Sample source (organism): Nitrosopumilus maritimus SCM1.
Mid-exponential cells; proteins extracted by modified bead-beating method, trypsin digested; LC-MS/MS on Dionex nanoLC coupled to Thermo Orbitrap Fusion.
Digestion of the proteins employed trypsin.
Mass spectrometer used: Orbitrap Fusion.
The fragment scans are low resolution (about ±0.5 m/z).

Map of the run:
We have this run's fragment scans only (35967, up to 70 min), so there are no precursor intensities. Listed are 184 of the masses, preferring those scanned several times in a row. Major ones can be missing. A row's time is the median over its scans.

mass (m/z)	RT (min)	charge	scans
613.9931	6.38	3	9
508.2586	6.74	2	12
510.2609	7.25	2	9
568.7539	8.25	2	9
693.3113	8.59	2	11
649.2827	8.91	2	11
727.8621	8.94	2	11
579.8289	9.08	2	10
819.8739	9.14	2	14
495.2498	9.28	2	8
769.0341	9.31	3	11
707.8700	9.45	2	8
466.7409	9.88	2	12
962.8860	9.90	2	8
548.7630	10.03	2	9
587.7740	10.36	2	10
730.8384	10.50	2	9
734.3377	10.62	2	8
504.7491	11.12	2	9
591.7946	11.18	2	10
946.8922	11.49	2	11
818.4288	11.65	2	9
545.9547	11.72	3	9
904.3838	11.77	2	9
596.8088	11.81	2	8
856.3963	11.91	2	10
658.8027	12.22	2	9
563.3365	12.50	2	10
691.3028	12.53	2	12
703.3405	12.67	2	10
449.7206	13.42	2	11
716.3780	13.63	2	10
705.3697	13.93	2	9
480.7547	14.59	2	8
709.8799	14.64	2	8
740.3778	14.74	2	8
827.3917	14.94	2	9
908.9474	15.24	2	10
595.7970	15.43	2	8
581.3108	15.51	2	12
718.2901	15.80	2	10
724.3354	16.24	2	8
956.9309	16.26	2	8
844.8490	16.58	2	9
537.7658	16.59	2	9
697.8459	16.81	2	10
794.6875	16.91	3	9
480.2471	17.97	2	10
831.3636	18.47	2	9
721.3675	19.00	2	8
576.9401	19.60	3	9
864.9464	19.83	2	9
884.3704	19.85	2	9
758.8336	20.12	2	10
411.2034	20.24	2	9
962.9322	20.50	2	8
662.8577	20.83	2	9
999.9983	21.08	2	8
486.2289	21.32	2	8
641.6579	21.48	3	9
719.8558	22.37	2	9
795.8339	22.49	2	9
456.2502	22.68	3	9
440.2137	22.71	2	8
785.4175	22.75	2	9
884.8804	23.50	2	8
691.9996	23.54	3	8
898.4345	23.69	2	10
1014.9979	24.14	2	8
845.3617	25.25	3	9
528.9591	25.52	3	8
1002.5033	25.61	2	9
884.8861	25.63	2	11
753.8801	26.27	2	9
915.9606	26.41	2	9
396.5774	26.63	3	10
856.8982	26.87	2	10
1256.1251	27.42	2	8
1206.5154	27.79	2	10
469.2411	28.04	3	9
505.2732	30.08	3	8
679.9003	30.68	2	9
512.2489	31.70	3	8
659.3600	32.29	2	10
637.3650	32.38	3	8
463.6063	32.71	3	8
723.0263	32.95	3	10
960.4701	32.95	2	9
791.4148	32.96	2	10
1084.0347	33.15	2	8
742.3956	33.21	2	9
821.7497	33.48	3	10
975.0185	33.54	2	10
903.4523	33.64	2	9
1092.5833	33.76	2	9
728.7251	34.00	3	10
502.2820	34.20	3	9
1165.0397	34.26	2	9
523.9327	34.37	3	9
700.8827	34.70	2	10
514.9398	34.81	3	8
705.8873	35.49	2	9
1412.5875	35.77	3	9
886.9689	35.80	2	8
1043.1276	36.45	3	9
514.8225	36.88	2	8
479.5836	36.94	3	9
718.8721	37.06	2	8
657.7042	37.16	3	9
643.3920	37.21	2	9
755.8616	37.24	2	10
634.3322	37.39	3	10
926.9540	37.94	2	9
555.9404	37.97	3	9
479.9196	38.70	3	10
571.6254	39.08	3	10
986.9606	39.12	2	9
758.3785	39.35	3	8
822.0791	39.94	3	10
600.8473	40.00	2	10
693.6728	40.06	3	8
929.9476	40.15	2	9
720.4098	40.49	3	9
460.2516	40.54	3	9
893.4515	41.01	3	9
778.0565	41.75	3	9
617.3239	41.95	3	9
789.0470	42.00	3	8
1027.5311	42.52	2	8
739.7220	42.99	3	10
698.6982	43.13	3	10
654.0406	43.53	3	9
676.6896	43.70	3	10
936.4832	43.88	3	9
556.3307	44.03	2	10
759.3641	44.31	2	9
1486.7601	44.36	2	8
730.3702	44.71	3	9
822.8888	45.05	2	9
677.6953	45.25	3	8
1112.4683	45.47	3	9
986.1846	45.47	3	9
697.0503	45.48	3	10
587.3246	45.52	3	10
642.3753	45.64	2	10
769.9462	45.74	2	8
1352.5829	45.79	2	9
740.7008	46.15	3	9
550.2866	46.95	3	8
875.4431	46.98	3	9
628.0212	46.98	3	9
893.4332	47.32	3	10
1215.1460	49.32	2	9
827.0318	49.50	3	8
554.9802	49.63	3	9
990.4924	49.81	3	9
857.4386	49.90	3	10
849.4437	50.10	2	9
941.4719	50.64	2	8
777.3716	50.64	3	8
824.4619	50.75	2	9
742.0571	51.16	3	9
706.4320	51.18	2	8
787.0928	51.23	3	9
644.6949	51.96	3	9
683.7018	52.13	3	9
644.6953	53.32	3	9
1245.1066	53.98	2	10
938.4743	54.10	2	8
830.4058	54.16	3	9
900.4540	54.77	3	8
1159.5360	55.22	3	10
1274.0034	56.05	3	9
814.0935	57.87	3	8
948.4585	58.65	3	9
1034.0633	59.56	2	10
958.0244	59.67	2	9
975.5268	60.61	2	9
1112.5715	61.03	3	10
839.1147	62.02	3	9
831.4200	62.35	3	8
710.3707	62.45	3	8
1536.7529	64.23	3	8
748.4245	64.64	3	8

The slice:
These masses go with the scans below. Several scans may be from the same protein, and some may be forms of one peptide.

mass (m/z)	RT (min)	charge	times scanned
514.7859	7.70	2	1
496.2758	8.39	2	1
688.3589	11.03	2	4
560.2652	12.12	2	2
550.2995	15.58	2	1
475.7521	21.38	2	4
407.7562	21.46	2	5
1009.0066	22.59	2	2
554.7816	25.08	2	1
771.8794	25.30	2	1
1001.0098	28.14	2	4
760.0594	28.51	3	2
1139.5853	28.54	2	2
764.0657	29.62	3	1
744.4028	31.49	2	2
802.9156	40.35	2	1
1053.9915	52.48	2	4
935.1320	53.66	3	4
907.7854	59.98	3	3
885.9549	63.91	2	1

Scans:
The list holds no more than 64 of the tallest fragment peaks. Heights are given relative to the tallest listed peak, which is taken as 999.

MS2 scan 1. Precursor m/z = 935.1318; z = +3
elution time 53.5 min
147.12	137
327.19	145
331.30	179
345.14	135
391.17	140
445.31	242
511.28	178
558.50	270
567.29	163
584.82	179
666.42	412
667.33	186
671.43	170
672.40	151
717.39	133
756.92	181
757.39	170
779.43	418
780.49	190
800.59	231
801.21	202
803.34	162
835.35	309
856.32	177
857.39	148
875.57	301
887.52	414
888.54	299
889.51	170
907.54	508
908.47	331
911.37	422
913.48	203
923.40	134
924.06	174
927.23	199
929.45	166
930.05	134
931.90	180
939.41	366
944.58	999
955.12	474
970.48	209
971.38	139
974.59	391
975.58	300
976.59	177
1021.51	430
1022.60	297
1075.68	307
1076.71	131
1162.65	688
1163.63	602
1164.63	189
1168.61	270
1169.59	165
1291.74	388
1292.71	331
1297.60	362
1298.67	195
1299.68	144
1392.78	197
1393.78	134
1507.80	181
Rank 1: SNIHDVLQNFENTESTSSEIINALK
Estimated confidence: 99%
Source protein: Exonuclease SbcC (Nmar_0714, A9A4C1)
Ion assignments: y1 at 147.12; y3 at 331.30; y4 at 445.31; y5 at 558.50; y6 at 671.43; y7 at 800.59; y8 at 887.52; y9 at 974.59; y10 at 1075.68; y11 at 1162.65; y12 at 1291.74; y13 at 1392.78; b5 at 567.29; b6 at 666.42; b7 at 779.43; b8 at 907.54; b9 at 1021.51; b9^2 at 511.28; b10 at 1168.61; b10^2 at 584.82; b11 at 1297.60; b13^2 at 756.92; precursor-18^3 at 929.45; b6+i at 667.33; b7+i at 780.49; y8+i at 888.54; b8+i at 908.47; y9+i at 975.58; b9+i at 1022.60; y10+i at 1076.71; y11+i at 1163.63; b10+i at 1169.59; y12+i at 1292.71; b11+i at 1298.67; y13+i at 1393.78

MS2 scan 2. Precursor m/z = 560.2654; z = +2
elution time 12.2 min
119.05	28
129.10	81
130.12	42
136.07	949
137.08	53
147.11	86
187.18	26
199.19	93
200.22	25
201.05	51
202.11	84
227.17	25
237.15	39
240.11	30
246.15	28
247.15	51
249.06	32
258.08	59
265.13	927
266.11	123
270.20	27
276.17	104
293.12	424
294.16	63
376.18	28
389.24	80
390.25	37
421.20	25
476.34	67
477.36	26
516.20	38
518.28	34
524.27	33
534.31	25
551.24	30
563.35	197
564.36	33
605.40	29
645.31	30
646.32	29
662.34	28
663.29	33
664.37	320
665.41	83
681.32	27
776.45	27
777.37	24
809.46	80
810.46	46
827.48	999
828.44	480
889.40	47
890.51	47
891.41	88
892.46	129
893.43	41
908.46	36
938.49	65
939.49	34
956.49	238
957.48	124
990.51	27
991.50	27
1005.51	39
Rank 1: YEYTSSLEK
Estimated confidence: 99%
Source protein: Exonuclease SbcC (Nmar_0714, A9A4C1)
Ion assignments: y1 at 147.11; y2 at 276.17; y3 at 389.24; y4 at 476.34; y5 at 563.35; y6 at 664.37; y7 at 827.48; y8 at 956.49; b2 at 293.12; y1-18 at 129.10; y2-18 at 258.08; y7-18 at 809.46; y8-18 at 938.49; a2 at 265.13; precursor-18^2 at 551.24; y4+i at 477.36; y5+i at 564.36; y6+i at 665.41; y7+i at 828.44; y8+i at 957.48

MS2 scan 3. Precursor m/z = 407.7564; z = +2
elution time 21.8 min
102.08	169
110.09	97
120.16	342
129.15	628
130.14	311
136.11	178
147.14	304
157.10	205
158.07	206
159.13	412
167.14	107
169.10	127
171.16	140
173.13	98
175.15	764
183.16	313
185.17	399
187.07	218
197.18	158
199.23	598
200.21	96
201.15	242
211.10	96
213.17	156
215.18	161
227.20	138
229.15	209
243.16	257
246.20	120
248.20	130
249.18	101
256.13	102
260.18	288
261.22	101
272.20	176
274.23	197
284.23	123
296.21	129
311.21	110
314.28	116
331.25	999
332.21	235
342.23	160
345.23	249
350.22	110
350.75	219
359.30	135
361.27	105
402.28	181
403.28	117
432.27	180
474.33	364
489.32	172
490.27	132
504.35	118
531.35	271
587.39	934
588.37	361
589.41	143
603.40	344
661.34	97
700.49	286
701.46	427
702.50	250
Rank 1: QVIDVIK
Estimated confidence: 55%
Other candidates: QVIDVLK (prob. 35%); IGIVGDLK (prob. 5%)
Source protein: Exonuclease SbcC (Nmar_0714, A9A4C1)
Ion assignments, assuming the first: y1 at 147.14; y2 at 260.18; y3 at 359.30; y4 at 474.33; y5 at 587.39; y1-18 at 129.15; y2-17 at 243.16; y3-17 at 342.23; b2-17 at 211.10; y5+i at 588.37

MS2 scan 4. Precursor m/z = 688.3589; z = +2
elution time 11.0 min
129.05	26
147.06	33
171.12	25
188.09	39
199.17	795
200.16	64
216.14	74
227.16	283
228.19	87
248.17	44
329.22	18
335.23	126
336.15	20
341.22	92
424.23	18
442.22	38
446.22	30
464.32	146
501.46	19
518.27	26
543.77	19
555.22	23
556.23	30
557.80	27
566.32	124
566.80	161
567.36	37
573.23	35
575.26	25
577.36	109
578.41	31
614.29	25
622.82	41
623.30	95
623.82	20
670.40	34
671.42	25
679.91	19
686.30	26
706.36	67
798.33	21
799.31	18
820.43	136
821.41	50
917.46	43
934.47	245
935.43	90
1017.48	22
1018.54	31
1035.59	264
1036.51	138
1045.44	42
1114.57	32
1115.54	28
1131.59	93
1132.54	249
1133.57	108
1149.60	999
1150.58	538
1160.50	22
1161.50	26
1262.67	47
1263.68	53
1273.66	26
Rank 1: IINTNNELESTK
Estimated confidence: 99%
Source protein: Exonuclease SbcC (Nmar_0714, A9A4C1)
Ion assignments: y1 at 147.06; y2 at 248.17; y3 at 335.23; y4 at 464.32; y5 at 577.36; y6 at 706.36; y7 at 820.43; y8 at 934.47; y9 at 1035.59; y9^2 at 518.27; y10 at 1149.60; y10^2 at 575.26; y11 at 1262.67; b2 at 227.16; b3 at 341.22; b4 at 442.22; b5 at 556.23; b6 at 670.40; y1-18 at 129.05; y4-18 at 446.22; y8-17 at 917.46; y9-18 at 1017.48; y9-17 at 1018.54; y10-18 at 1131.59; y10-17 at 1132.54; y10-18^2 at 566.32; b4-18 at 424.23; a2 at 199.17; y11-18^2 or y11-17^2 at 623.30; y5+i at 578.41; y7+i at 821.41; y8+i at 935.43; y9+i at 1036.51; y10-17+i at 1133.57; y10+i at 1150.58

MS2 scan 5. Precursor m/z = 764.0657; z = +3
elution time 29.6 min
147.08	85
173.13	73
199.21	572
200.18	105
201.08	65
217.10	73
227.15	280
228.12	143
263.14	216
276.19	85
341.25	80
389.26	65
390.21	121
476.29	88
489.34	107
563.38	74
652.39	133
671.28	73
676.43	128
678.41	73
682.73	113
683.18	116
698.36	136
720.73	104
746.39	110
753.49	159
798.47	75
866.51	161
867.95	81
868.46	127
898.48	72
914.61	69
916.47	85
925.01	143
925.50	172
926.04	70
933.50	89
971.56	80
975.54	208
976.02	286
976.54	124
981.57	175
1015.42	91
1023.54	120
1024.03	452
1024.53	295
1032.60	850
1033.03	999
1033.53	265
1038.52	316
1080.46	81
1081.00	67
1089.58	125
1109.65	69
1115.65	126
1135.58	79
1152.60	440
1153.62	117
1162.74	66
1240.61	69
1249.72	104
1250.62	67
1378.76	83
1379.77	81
Compared with scan 4, this peptide measures about 914.47 Da heavier. Shared peaks include that scan's b2, b3 and y1. Moved by the same mass, divided by the ion's charge: scan 4's y2 to 1162.74 (y10 here), y3 to 1249.72 (y11 here), y4 to 1378.76 (y12 here), y9^2 to 975.54 (y17^2 here), y10^2 to 1032.60 (y18^2 here).
Rank 1: IINTNNELESTKEQLSSLEK
Estimated confidence: 99%
Source protein: Exonuclease SbcC (Nmar_0714, A9A4C1)
Ion assignments: y1 at 147.08; y2 at 276.19; y3 at 389.26; y4 at 476.29; y5 at 563.38; y6 at 676.43; y8 at 933.50; y10 at 1162.74; y11 at 1249.72; y12 at 1378.76; y13^2 at 746.39; y15^2 at 867.95; y16^2 at 925.01; y17^2 at 975.54; y18^2 at 1032.60; b2 at 227.15; b3 at 341.25; b6-18 at 652.39; b9-17 at 1024.53; a2 at 199.21; b9-18 or y18-18^2 at 1023.54; y11+i at 1250.62; y12+i at 1379.77

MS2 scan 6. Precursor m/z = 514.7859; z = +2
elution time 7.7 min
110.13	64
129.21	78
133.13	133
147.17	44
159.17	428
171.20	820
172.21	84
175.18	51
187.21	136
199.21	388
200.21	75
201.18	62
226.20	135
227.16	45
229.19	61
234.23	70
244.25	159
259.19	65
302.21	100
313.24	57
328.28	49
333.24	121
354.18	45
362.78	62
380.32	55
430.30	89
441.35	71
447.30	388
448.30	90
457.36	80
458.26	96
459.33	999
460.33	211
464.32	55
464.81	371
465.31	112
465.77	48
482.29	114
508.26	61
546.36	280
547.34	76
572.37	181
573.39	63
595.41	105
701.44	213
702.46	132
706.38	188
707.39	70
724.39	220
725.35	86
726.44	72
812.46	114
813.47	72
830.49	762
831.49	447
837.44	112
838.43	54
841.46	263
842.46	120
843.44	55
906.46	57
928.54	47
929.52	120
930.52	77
Rank 1: VVEEIPQSK
Estimated confidence: 99%
Source protein: Exonuclease SbcC (Nmar_0714, A9A4C1)
Ion assignments: y1 at 147.17; y2 at 234.23; y4 at 459.33; y5 at 572.37; y6 at 701.44; y7 at 830.49; y8 at 929.52; y8^2 at 465.31; b2 at 199.21; b3 at 328.28; b4 at 457.36; y1-18 at 129.21; y4-18 at 441.35; y7-18 at 812.46; a2 at 171.20; y4+i at 460.33; y5+i at 573.39; y7+i at 831.49; y8+i at 930.52

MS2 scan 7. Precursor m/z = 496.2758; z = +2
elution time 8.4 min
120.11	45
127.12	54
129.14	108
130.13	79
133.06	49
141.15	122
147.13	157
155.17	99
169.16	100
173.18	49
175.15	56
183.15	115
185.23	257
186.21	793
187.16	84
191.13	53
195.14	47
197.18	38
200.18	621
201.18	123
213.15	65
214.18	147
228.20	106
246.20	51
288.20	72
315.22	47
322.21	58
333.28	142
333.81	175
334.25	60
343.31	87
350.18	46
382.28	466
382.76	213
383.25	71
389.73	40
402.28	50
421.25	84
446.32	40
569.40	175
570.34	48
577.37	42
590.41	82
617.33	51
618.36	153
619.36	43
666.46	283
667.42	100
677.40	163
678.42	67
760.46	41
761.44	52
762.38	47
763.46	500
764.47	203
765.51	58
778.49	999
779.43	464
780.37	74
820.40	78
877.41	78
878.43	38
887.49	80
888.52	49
Rank 1: NVTSGSISVK
Estimated confidence: 99%
Source protein: Exonuclease SbcC (Nmar_0714, A9A4C1)
Ion assignments: y1 at 147.13; y2 at 246.20; y3 at 333.28; y4 at 446.32; y6 at 590.41; y7 at 677.40; y8 at 778.49; y8^2 at 389.73; b2 at 214.18; b4 at 402.28; y1-18 at 129.14; y2-18 at 228.20; y8-18 at 760.46; y8-17 at 761.44; b2-17 at 197.18; a2 at 186.21; y7+i at 678.42; y8+i at 779.43

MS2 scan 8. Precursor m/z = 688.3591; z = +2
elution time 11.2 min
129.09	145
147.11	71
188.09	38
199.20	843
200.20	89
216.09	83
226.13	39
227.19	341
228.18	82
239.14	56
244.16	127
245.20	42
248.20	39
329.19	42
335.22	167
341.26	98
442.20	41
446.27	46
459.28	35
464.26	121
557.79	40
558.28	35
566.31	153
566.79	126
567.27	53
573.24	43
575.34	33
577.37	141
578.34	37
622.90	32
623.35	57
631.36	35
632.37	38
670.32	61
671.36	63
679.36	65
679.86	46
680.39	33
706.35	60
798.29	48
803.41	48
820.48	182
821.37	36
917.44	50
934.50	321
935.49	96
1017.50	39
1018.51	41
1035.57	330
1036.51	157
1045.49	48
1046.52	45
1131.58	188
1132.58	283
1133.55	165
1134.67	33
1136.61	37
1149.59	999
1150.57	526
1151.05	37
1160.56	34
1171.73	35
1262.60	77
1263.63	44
The same precursor as scan 4 and at about the same time. Recurring here: scan 4's y5, y6, y7, y8, y9, y10, y10^2 and y11.
Rank 1: IINTNNELESTK
Estimated confidence: 99%
Source protein: Exonuclease SbcC (Nmar_0714, A9A4C1)
Ion assignments: y1 at 147.11; y2 at 248.20; y3 at 335.22; y4 at 464.26; y5 at 577.37; y6 at 706.35; y7 at 820.48; y8 at 934.50; y9 at 1035.57; y10 at 1149.59; y10^2 at 575.34; y11 at 1262.60; b2 at 227.19; b3 at 341.26; b4 at 442.20; b6 at 670.32; y1-18 at 129.09; y4-18 at 446.27; y7-17 at 803.41; y8-17 at 917.44; y9-18 at 1017.50; y9-17 at 1018.51; y10-18 at 1131.58; y10-17 at 1132.58; y10-18^2 at 566.31; a2 at 199.20; precursor-18^2 at 679.36; y5+i at 578.34; y7+i at 821.37; y8+i at 935.49; y9+i at 1036.51; y10-17+i at 1133.55; y10+i at 1150.57; y11+i at 1263.63

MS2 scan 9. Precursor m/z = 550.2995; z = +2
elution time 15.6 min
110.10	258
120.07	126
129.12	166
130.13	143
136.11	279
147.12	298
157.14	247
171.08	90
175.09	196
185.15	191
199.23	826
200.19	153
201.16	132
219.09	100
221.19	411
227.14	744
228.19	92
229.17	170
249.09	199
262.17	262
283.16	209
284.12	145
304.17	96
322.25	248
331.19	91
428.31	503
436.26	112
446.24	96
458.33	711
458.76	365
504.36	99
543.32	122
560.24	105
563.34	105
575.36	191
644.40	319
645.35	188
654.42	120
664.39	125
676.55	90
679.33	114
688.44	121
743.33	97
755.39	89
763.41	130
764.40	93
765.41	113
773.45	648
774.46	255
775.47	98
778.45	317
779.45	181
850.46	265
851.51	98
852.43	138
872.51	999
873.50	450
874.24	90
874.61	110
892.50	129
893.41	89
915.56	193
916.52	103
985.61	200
Rank 1: ALHNAFALDK
Estimated confidence: 99%
Source protein: Aspartokinase (Nmar_1754, A9A2X3)
Ion assignments: y1 at 147.12; y2 at 262.17; y4 at 446.24; y6 at 664.39; y7 at 778.45; y8 at 915.56; y8^2 at 458.33; b2 at 185.15; b3 at 322.25; b4 at 436.26; b6 at 654.42; y1-18 at 129.12; y4-18 at 428.31; y5-18 at 575.36; b3-18 at 304.17; a2 at 157.14; imm(H) at 110.10; imm(F) at 120.07; y7+i at 779.45; y8+i at 916.52

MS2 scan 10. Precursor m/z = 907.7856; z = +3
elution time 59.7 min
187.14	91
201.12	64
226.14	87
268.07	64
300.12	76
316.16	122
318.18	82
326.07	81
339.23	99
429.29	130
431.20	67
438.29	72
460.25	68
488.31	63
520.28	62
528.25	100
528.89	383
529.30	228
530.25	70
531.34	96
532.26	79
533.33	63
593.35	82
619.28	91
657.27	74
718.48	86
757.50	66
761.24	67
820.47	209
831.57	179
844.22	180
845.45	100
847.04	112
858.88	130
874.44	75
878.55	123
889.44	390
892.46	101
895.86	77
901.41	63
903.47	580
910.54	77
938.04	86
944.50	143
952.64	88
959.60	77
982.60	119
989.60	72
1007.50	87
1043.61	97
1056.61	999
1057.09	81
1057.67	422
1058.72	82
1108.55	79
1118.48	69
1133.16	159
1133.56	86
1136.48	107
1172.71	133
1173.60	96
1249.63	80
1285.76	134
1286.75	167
Rank 1: SETFQGEIDEIDTSIPQLVTEIEK
Estimated confidence: 90%
Source protein: Exonuclease SbcC (Nmar_0714, A9A4C1)
Ion assignments: y5 at 619.28; y6 at 718.48; y7 at 831.57; y8 at 959.60; y9 at 1056.61; y9^2 at 528.89; b3 at 318.18; b5 at 593.35; b8 at 892.46; b9 at 1007.50; b10 at 1136.48; b11 at 1249.63; b3-18 at 300.12; b7-18 at 761.24; b8-18 at 874.44; b9-18 at 989.60; b10-18 at 1118.48; a10 at 1108.55

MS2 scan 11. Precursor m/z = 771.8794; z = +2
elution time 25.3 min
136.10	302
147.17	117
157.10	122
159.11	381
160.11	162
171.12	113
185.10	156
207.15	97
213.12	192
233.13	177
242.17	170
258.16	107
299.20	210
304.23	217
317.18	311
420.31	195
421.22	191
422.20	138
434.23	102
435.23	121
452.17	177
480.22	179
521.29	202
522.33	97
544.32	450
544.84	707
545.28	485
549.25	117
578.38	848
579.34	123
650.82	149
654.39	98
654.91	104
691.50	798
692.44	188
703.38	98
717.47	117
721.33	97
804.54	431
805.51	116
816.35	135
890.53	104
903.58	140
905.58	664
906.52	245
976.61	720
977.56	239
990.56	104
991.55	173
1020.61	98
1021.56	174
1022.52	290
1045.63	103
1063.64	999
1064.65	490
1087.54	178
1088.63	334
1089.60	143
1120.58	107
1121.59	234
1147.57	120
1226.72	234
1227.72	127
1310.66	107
Rank 1: GGSDYSATIIGTC[Carbamidomethyl]IK
Estimated confidence: 99%
Source protein: Aspartokinase (Nmar_1754, A9A2X3)
Ion assignments: y1 at 147.17; y3 at 420.31; y4 at 521.29; y5 at 578.38; y6 at 691.50; y7 at 804.54; y8 at 905.58; y9 at 976.61; y10 at 1063.64; y11 at 1226.72; b4 at 317.18; b5 at 480.22; b11 at 1022.52; y2-18 at 242.17; y10-18 at 1045.63; b4-18 at 299.20; b6-18 at 549.25; b8-18 at 721.33; a5 at 452.17; imm(Y) at 136.10; y5+i at 579.34; y6+i at 692.44; y7+i at 805.51; y8+i at 906.52; y9+i at 977.56; y10+i at 1064.65; y11+i at 1227.72

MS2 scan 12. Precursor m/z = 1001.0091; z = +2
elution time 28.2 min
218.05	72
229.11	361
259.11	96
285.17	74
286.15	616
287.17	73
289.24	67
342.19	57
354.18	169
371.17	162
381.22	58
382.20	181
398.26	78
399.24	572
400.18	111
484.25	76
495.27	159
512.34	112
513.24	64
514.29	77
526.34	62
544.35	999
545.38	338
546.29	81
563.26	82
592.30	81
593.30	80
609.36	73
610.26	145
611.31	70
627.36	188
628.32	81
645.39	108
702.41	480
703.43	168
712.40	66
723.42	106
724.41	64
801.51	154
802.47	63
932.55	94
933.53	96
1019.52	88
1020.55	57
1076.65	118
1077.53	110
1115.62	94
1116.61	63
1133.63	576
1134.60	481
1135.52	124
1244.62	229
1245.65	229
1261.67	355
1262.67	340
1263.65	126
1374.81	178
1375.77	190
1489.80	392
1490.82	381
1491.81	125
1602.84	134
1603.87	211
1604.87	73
Rank 1: NNGLIDIQGGSMVGTPGTAAK
Estimated confidence: 99%
Source protein: Aspartokinase (Nmar_1754, A9A2X3)
Ion assignments: y2 at 218.05; y3 at 289.24; y6 at 544.35; y7 at 645.39; y8 at 702.41; y9 at 801.51; y10 at 932.55; y11 at 1019.52; y12 at 1076.65; y13 at 1133.63; y14 at 1261.67; y15 at 1374.81; y16 at 1489.80; y17 at 1602.84; b2 at 229.11; b3 at 286.15; b4 at 399.24; b5 at 512.34; b6 at 627.36; y6-18 at 526.34; y13-18 at 1115.62; y14-17 at 1244.62; b4-18 at 381.22; b4-17 at 382.20; b5-17 at 495.27; b6-18 at 609.36; b6-17 at 610.26; b7-17 at 723.42; a4 at 371.17; a5 at 484.25; a7 at 712.40; b4+i at 400.18; y6+i at 545.38; b6-17+i at 611.31; b6+i at 628.32; y8+i at 703.43; b7-17+i at 724.41; y9+i at 802.47; y11+i at 1020.55; y13+i at 1134.60; y14+i at 1262.67; y15+i at 1375.77; y16+i at 1490.82

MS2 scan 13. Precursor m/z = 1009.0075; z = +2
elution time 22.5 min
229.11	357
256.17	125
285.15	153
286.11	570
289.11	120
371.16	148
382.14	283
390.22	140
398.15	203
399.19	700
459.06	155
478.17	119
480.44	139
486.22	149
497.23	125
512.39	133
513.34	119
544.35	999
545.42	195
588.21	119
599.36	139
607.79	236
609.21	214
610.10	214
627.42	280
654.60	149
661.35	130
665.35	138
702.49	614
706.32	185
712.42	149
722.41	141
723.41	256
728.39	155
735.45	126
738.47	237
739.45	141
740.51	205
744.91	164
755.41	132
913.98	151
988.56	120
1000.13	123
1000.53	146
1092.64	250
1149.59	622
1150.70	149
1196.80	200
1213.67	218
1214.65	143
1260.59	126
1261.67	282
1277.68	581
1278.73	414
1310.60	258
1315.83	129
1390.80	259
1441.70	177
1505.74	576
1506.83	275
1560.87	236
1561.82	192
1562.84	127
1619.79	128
Relative to scan 12, the neutral mass is about 16.00 Da heavier. Shared peaks include that scan's b2, b3, b4, b5, b6, y3, y6 and y8. Moved by the same mass: that scan's y12 to 1092.64, y13 to 1149.59, y14 to 1277.68, y15 to 1390.80, y16 to 1505.74.
Rank 1: NNGLIDIQGGSM[Oxidation]VGTPGTAAK
Estimated confidence: 99%
Source protein: Aspartokinase (Nmar_1754, A9A2X3)
Ion assignments: y3 at 289.11; y4 at 390.22; y6 at 544.35; y8 at 702.49; y12 at 1092.64; y13 at 1149.59; y14 at 1277.68; y15 at 1390.80; y16 at 1505.74; b2 at 229.11; b3 at 286.11; b4 at 399.19; b5 at 512.39; b6 at 627.42; b7 at 740.51; b13 at 1315.83; y14-17 at 1260.59; b4-17 at 382.14; b6-18 at 609.21; b7-18 at 722.41; b7-17 at 723.41; a4 at 371.16; a6 at 599.36; a7 at 712.42; precursor-18^2 at 1000.13; y6+i at 545.42; y13+i at 1150.70; y14+i at 1278.73; y16+i at 1506.83

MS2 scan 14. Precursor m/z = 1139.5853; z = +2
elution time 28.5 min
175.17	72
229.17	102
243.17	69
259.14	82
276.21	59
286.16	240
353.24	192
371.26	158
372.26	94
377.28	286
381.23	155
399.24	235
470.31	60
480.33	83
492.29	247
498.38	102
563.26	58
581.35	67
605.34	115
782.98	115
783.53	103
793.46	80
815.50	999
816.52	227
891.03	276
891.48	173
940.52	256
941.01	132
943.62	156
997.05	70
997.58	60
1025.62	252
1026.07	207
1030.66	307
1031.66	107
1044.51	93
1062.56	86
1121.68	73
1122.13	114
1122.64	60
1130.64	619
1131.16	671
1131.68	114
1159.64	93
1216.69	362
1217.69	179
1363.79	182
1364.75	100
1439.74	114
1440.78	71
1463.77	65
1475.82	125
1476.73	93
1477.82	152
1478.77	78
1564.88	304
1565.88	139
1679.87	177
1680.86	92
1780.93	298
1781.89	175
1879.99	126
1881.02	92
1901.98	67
Rank 1: EVGIVTDSNFGESKPLIDTTR
Estimated confidence: 99%
Source protein: Aspartokinase (Nmar_1754, A9A2X3)
Ion assignments: y1 at 175.17; y2 at 276.21; y3 at 377.28; y4 at 492.29; y5 at 605.34; y7 at 815.50; y8 at 943.62; y9 at 1030.66; y10 at 1159.64; y11 at 1216.69; y12 at 1363.79; y13 at 1477.82; y14 at 1564.88; y14^2 at 782.98; y15 at 1679.87; y16 at 1780.93; y16^2 at 891.03; y17 at 1879.99; y17^2 at 940.52; y18^2 at 997.05; y19^2 at 1025.62; b2 at 229.17; b3 at 286.16; b4 at 399.24; b5 at 498.38; b10 at 1062.56; b14 at 1463.77; b18 at 1901.98; y2-17 at 259.14; b4-18 at 381.23; b5-18 at 480.33; b6-18 at 581.35; b8-18 at 783.53; b10-18 at 1044.51; a4 at 371.26; a5 at 470.31; precursor-18^2 at 1130.64; y7+i at 816.52; y9+i at 1031.66; y11+i at 1217.69; y12+i at 1364.75; y13+i at 1478.77; y14+i at 1565.88; y15+i at 1680.86; y16+i at 1781.89; y17+i at 1881.02

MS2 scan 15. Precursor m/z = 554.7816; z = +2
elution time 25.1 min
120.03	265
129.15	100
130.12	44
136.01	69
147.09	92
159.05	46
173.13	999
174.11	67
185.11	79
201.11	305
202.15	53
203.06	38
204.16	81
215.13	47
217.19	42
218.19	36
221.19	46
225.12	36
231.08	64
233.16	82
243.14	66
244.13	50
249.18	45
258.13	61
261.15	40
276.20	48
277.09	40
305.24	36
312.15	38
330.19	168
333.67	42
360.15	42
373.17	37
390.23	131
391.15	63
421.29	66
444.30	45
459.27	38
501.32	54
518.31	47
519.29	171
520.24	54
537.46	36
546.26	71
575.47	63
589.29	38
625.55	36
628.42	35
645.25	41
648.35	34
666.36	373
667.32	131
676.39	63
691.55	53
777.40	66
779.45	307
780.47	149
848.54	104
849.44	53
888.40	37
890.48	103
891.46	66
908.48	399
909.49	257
Rank 1: SLELFENEK
Estimated confidence: 99%
Source protein: Exonuclease SbcC (Nmar_0714, A9A4C1)
Ion assignments: y1 at 147.09; y2 at 276.20; y3 at 390.23; y4 at 519.29; y5 at 666.36; y5^2 at 333.67; y6 at 779.45; y7 at 908.48; b2 at 201.11; b3 at 330.19; y1-18 at 129.15; y2-18 at 258.13; y3-17 at 373.17; y4-18 at 501.32; y5-18 at 648.35; y7-18 at 890.48; b3-18 at 312.15; a2 at 173.13; imm(F) at 120.03; y4+i at 520.24; y5+i at 667.32; y6+i at 780.47; y7+i at 909.49

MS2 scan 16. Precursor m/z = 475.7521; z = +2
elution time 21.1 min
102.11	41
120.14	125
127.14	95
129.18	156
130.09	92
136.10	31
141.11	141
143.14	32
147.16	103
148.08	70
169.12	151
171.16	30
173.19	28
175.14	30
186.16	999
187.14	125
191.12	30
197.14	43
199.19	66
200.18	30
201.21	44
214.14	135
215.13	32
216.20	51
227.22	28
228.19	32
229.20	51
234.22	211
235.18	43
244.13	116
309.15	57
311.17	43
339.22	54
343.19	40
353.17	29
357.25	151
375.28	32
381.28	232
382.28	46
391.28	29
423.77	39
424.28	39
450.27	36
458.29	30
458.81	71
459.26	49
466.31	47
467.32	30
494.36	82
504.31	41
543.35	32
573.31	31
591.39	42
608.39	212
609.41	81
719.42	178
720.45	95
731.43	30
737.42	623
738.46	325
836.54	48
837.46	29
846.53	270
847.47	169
Rank 1: NVENLFSK
Estimated confidence: 99%
Source protein: Aspartokinase (Nmar_1754, A9A2X3)
Ion assignments: y1 at 147.16; y2 at 234.22; y3 at 381.28; y4 at 494.36; y5 at 608.39; y6 at 737.42; y7 at 836.54; b2 at 214.14; b3 at 343.19; y1-18 at 129.18; y2-18 at 216.20; y5-17 at 591.39; y6-18 at 719.42; b2-17 at 197.14; a2 at 186.16; imm(F) at 120.14; y3+i at 382.28; y5+i at 609.41; y6-18+i at 720.45; y6+i at 738.46; y7+i at 837.46

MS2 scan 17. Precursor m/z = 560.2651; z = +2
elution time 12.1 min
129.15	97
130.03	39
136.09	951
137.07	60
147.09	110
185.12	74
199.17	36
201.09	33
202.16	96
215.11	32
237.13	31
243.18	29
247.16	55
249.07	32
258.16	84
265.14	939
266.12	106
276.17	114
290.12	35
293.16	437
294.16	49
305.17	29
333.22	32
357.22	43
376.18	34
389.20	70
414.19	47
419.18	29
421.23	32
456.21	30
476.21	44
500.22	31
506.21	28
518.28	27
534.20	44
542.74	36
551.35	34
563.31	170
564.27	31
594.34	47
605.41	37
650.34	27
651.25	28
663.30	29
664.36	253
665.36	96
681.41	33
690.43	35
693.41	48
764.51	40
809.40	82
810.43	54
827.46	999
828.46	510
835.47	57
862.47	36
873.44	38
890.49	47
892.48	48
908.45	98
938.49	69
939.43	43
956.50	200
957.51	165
Same precursor as scan 2 and at about the same time. Shared peaks include that scan's y1, y2, y3, y4, y5, y6, y7 and y8.
Rank 1: YEYTSSLEK
Estimated confidence: 99%
Source protein: Exonuclease SbcC (Nmar_0714, A9A4C1)
Ion assignments: y1 at 147.09; y2 at 276.17; y3 at 389.20; y4 at 476.21; y5 at 563.31; y6 at 664.36; y7 at 827.46; y7^2 at 414.19; y8 at 956.50; b2 at 293.16; b3 at 456.21; y1-18 at 129.15; y2-18 at 258.16; y7-18 at 809.40; y8-18 at 938.49; a2 at 265.14; y5+i at 564.27; y6+i at 665.36; y7+i at 828.46

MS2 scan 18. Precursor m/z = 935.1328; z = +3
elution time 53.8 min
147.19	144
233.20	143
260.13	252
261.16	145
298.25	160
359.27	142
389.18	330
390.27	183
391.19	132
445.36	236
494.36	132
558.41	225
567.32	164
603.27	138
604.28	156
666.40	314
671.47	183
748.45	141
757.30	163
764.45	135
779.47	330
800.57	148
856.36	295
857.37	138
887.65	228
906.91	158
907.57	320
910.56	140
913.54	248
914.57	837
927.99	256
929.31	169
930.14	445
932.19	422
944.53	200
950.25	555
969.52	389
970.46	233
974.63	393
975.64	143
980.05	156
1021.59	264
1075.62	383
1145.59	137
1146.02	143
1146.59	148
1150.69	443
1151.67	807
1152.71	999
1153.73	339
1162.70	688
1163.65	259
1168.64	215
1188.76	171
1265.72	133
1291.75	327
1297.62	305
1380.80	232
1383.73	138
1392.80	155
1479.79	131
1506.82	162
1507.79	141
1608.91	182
Same precursor as scan 1 and at about the same time. Shared peaks include that scan's y6, y7, y8, y9, y10, y11, y12 and y13.
Rank 1: SNIHDVLQNFENTESTSSEIINALK
Estimated confidence: 99%
Source protein: Exonuclease SbcC (Nmar_0714, A9A4C1)
Ion assignments: y1 at 147.19; y2 at 260.13; y4 at 445.36; y5 at 558.41; y6 at 671.47; y7 at 800.57; y8 at 887.65; y9 at 974.63; y10 at 1075.62; y11 at 1162.70; y12 at 1291.75; y13 at 1392.80; y14 at 1506.82; b5 at 567.32; b6 at 666.40; b7 at 779.47; b8 at 907.57; b9 at 1021.59; b10 at 1168.64; b11 at 1297.62; b13^2 at 757.30; y11-17 at 1145.59; b3-17 at 298.25; b10-18 at 1150.69; precursor-18^3 at 929.31; y9+i at 975.64; y11+i at 1163.65; y14+i at 1507.79

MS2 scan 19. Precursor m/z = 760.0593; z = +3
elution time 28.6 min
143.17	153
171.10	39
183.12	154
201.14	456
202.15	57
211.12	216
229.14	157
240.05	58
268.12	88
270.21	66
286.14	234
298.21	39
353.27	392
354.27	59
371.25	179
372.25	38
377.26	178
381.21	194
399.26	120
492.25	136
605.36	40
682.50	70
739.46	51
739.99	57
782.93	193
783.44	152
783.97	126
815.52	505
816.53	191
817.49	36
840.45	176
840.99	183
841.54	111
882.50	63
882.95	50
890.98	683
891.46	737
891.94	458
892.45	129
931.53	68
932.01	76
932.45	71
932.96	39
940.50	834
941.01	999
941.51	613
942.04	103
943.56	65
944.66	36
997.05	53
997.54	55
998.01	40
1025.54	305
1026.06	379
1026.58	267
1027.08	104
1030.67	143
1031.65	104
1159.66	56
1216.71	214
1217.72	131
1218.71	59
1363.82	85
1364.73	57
The same neutral mass as scan 14, in a different charge state and at about the same time. Shared peaks include scan 14's y10, y11, y12, y14^2, y16^2, y17^2, y18^2 and y19^2.
Rank 1: EVGIVTDSNFGESKPLIDTTR
Estimated confidence: 99%
Source protein: Aspartokinase (Nmar_1754, A9A2X3)
Ion assignments: y3 at 377.26; y4 at 492.25; y5 at 605.36; y7 at 815.52; y8 at 943.56; y9 at 1030.67; y10 at 1159.66; y11 at 1216.71; y12 at 1363.82; y12^2 at 682.50; y13^2 at 739.46; y14^2 at 782.93; y15^2 at 840.45; y16^2 at 890.98; y17^2 at 940.50; y18^2 at 997.05; y19^2 at 1025.54; b2 at 229.14; b3 at 286.14; b4 at 399.26; y17-18^2 at 931.53; b2-18 at 211.12; b3-18 at 268.12; b4-18 at 381.21; a2 at 201.14; a4 at 371.25; y7+i at 816.53; y8+i at 944.66; y9+i at 1031.65; y11+i at 1217.72; y12+i at 1364.73

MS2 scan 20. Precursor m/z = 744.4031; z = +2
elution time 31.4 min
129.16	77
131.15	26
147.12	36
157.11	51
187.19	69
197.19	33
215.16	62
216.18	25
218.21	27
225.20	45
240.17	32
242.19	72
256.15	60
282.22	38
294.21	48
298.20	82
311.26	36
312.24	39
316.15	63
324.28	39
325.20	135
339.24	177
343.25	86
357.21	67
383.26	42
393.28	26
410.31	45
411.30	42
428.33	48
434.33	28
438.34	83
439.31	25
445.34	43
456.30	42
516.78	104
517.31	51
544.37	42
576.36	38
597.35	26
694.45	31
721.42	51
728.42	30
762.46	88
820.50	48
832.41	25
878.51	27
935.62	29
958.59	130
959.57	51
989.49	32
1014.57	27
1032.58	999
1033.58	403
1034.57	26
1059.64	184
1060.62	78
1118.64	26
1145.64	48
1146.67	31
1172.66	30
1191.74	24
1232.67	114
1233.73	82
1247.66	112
Rank 1: GVVSLPDVSSIESAK
Estimated confidence: 99%
Source protein: Exonuclease SbcC (Nmar_0714, A9A4C1)
Ion assignments: y1 at 147.12; y2 at 218.21; y4 at 434.33; y7 at 721.42; y8 at 820.50; y9 at 935.62; y10 at 1032.58; y10^2 at 516.78; y11 at 1145.64; y12 at 1232.67; b2 at 157.11; b3 at 256.15; b4 at 343.25; b5 at 456.30; y10-18 at 1014.57; b4-18 at 325.20; b5-18 at 438.34; a5 at 428.33; y10+i at 1033.58; y11+i at 1146.67; y12+i at 1233.73

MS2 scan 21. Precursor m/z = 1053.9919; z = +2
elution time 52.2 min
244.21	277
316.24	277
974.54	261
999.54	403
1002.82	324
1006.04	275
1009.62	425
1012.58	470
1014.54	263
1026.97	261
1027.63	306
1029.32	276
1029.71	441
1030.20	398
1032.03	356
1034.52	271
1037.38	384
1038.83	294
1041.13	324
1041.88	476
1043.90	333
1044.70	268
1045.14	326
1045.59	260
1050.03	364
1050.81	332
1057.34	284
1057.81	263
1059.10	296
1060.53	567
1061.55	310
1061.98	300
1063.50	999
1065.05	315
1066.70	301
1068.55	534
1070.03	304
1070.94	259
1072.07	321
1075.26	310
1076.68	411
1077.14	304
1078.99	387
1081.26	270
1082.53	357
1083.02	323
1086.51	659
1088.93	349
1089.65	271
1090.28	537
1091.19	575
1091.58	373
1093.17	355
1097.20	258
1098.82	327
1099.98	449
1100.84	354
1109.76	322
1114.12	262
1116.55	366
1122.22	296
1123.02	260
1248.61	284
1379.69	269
Rank 1: ADEIWLMSDVDGLMTADPK
Estimated confidence: 90%
Source protein: Aspartokinase (Nmar_1754, A9A2X3)
Ion assignments: y2 at 244.21; y12 at 1248.61; y13 at 1379.69; b3 at 316.24

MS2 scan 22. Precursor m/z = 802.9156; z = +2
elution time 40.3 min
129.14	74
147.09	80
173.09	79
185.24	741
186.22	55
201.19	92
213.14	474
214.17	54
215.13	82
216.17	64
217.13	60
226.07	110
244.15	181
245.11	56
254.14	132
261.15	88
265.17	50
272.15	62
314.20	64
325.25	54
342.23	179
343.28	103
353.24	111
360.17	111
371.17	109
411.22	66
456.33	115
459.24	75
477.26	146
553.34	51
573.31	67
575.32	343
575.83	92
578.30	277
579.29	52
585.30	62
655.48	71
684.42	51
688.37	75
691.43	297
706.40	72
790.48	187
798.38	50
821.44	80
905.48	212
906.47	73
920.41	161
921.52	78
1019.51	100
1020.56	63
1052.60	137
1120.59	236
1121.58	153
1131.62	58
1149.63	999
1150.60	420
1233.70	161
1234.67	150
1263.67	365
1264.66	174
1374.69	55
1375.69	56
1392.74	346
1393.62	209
Rank 1: LVENPFDVLTSENK
Estimated confidence: 99%
Source protein: Exonuclease SbcC (Nmar_0714, A9A4C1)
Ion assignments: y1 at 147.09; y2 at 261.15; y4 at 477.26; y5 at 578.30; y6 at 691.43; y7 at 790.48; y8 at 905.48; y9 at 1052.60; y10 at 1149.63; y10^2 at 575.32; y11 at 1263.67; y12 at 1392.74; b2 at 213.14; b3 at 342.23; b4 at 456.33; b5 at 553.34; y1-18 at 129.14; y2-17 at 244.15; y4-18 at 459.24; y10-18 at 1131.62; y12-18 at 1374.69; y12-17 at 1375.69; b3-17 at 325.25; b7-17 at 798.38; a2 at 185.24; a3 at 314.20; y5+i at 579.29; y8+i at 906.47; y10+i at 1150.60; y11+i at 1264.66; y12+i at 1393.62

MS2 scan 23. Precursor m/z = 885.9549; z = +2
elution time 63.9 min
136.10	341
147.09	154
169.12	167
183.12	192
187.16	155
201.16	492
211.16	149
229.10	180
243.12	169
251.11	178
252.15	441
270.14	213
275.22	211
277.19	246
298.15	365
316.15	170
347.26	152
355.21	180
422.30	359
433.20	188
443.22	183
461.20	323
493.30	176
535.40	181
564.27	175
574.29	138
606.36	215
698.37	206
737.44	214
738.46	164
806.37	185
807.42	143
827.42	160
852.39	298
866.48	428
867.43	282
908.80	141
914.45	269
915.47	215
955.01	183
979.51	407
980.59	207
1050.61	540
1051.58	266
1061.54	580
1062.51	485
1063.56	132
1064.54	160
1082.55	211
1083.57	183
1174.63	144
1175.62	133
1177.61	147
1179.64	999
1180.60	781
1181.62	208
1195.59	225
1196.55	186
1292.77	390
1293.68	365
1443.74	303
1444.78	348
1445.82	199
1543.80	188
Rank 1: EVSYIEAIEMALFGAK
Estimated confidence: 99%
Source protein: Aspartokinase (Nmar_1754, A9A2X3)
Ion assignments: y1 at 147.09; y3 at 275.22; y4 at 422.30; y5 at 535.40; y6 at 606.36; y7 at 737.44; y8 at 866.48; y9 at 979.51; y10 at 1050.61; y11 at 1179.64; y12 at 1292.77; b2 at 229.10; b3 at 316.15; b2-18 at 211.16; b3-18 at 298.15; b4-18 at 461.20; b5-18 at 574.29; a2 at 201.16; a5 at 564.27; imm(Y) at 136.10; y8+i at 867.43; y9+i at 980.59; y10+i at 1051.58; y11+i at 1180.60; y12+i at 1293.68

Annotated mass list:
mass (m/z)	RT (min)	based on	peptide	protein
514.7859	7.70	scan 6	VVEEIPQSK	Exonuclease SbcC (A9A4C1)
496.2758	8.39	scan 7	NVTSGSISVK	Exonuclease SbcC (A9A4C1)
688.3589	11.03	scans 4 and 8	IINTNNELESTK	Exonuclease SbcC (A9A4C1)
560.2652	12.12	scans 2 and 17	YEYTSSLEK	Exonuclease SbcC (A9A4C1)
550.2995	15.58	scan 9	ALHNAFALDK	Aspartokinase (A9A2X3)
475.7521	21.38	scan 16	NVENLFSK	Aspartokinase (A9A2X3)
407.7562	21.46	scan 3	QVIDVIK (I or L uncertain)	Exonuclease SbcC (A9A4C1)
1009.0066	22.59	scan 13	NNGLIDIQGGSM[Oxidation]VGTPGTAAK	Aspartokinase (A9A2X3)
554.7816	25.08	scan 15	SLELFENEK	Exonuclease SbcC (A9A4C1)
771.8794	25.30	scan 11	GGSDYSATIIGTC[Carbamidomethyl]IK	Aspartokinase (A9A2X3)
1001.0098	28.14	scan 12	NNGLIDIQGGSMVGTPGTAAK	Aspartokinase (A9A2X3)
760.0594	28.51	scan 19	EVGIVTDSNFGESKPLIDTTR	Aspartokinase (A9A2X3)
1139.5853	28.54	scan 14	EVGIVTDSNFGESKPLIDTTR	Aspartokinase (A9A2X3)
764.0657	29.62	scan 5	IINTNNELESTKEQLSSLEK	Exonuclease SbcC (A9A4C1)
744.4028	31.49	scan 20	GVVSLPDVSSIESAK	Exonuclease SbcC (A9A4C1)
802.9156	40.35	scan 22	LVENPFDVLTSENK	Exonuclease SbcC (A9A4C1)
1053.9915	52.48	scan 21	ADEIWLMSDVDGLMTADPK	Aspartokinase (A9A2X3)
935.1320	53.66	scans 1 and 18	SNIHDVLQNFENTESTSSEIINALK	Exonuclease SbcC (A9A4C1)
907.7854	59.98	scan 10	SETFQGEIDEIDTSIPQLVTEIEK	Exonuclease SbcC (A9A4C1)
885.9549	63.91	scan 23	EVSYIEAIEMALFGAK	Aspartokinase (A9A2X3)

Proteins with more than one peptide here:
- Scans 1, 2, 3, 4, 5, 6, 7, 8, 10, 15, 17, 18, 20 and 22: 11 peptides of Exonuclease SbcC (Nmar_0714, A9A4C1). These scans cover residues 14-22, 93-99, 101-115, 162-186, 202-221, 241-249, 270-278, 287-300, 313-322 and 388-411 of its 426 residues.
- Scans 9, 11, 12, 13, 14, 16, 19, 21 and 23: 7 peptides of Aspartokinase (Nmar_1754, A9A2X3). These scans cover residues 153-173, 179-186, 210-243, 253-268, 320-340 and 456-465 of its 467 residues.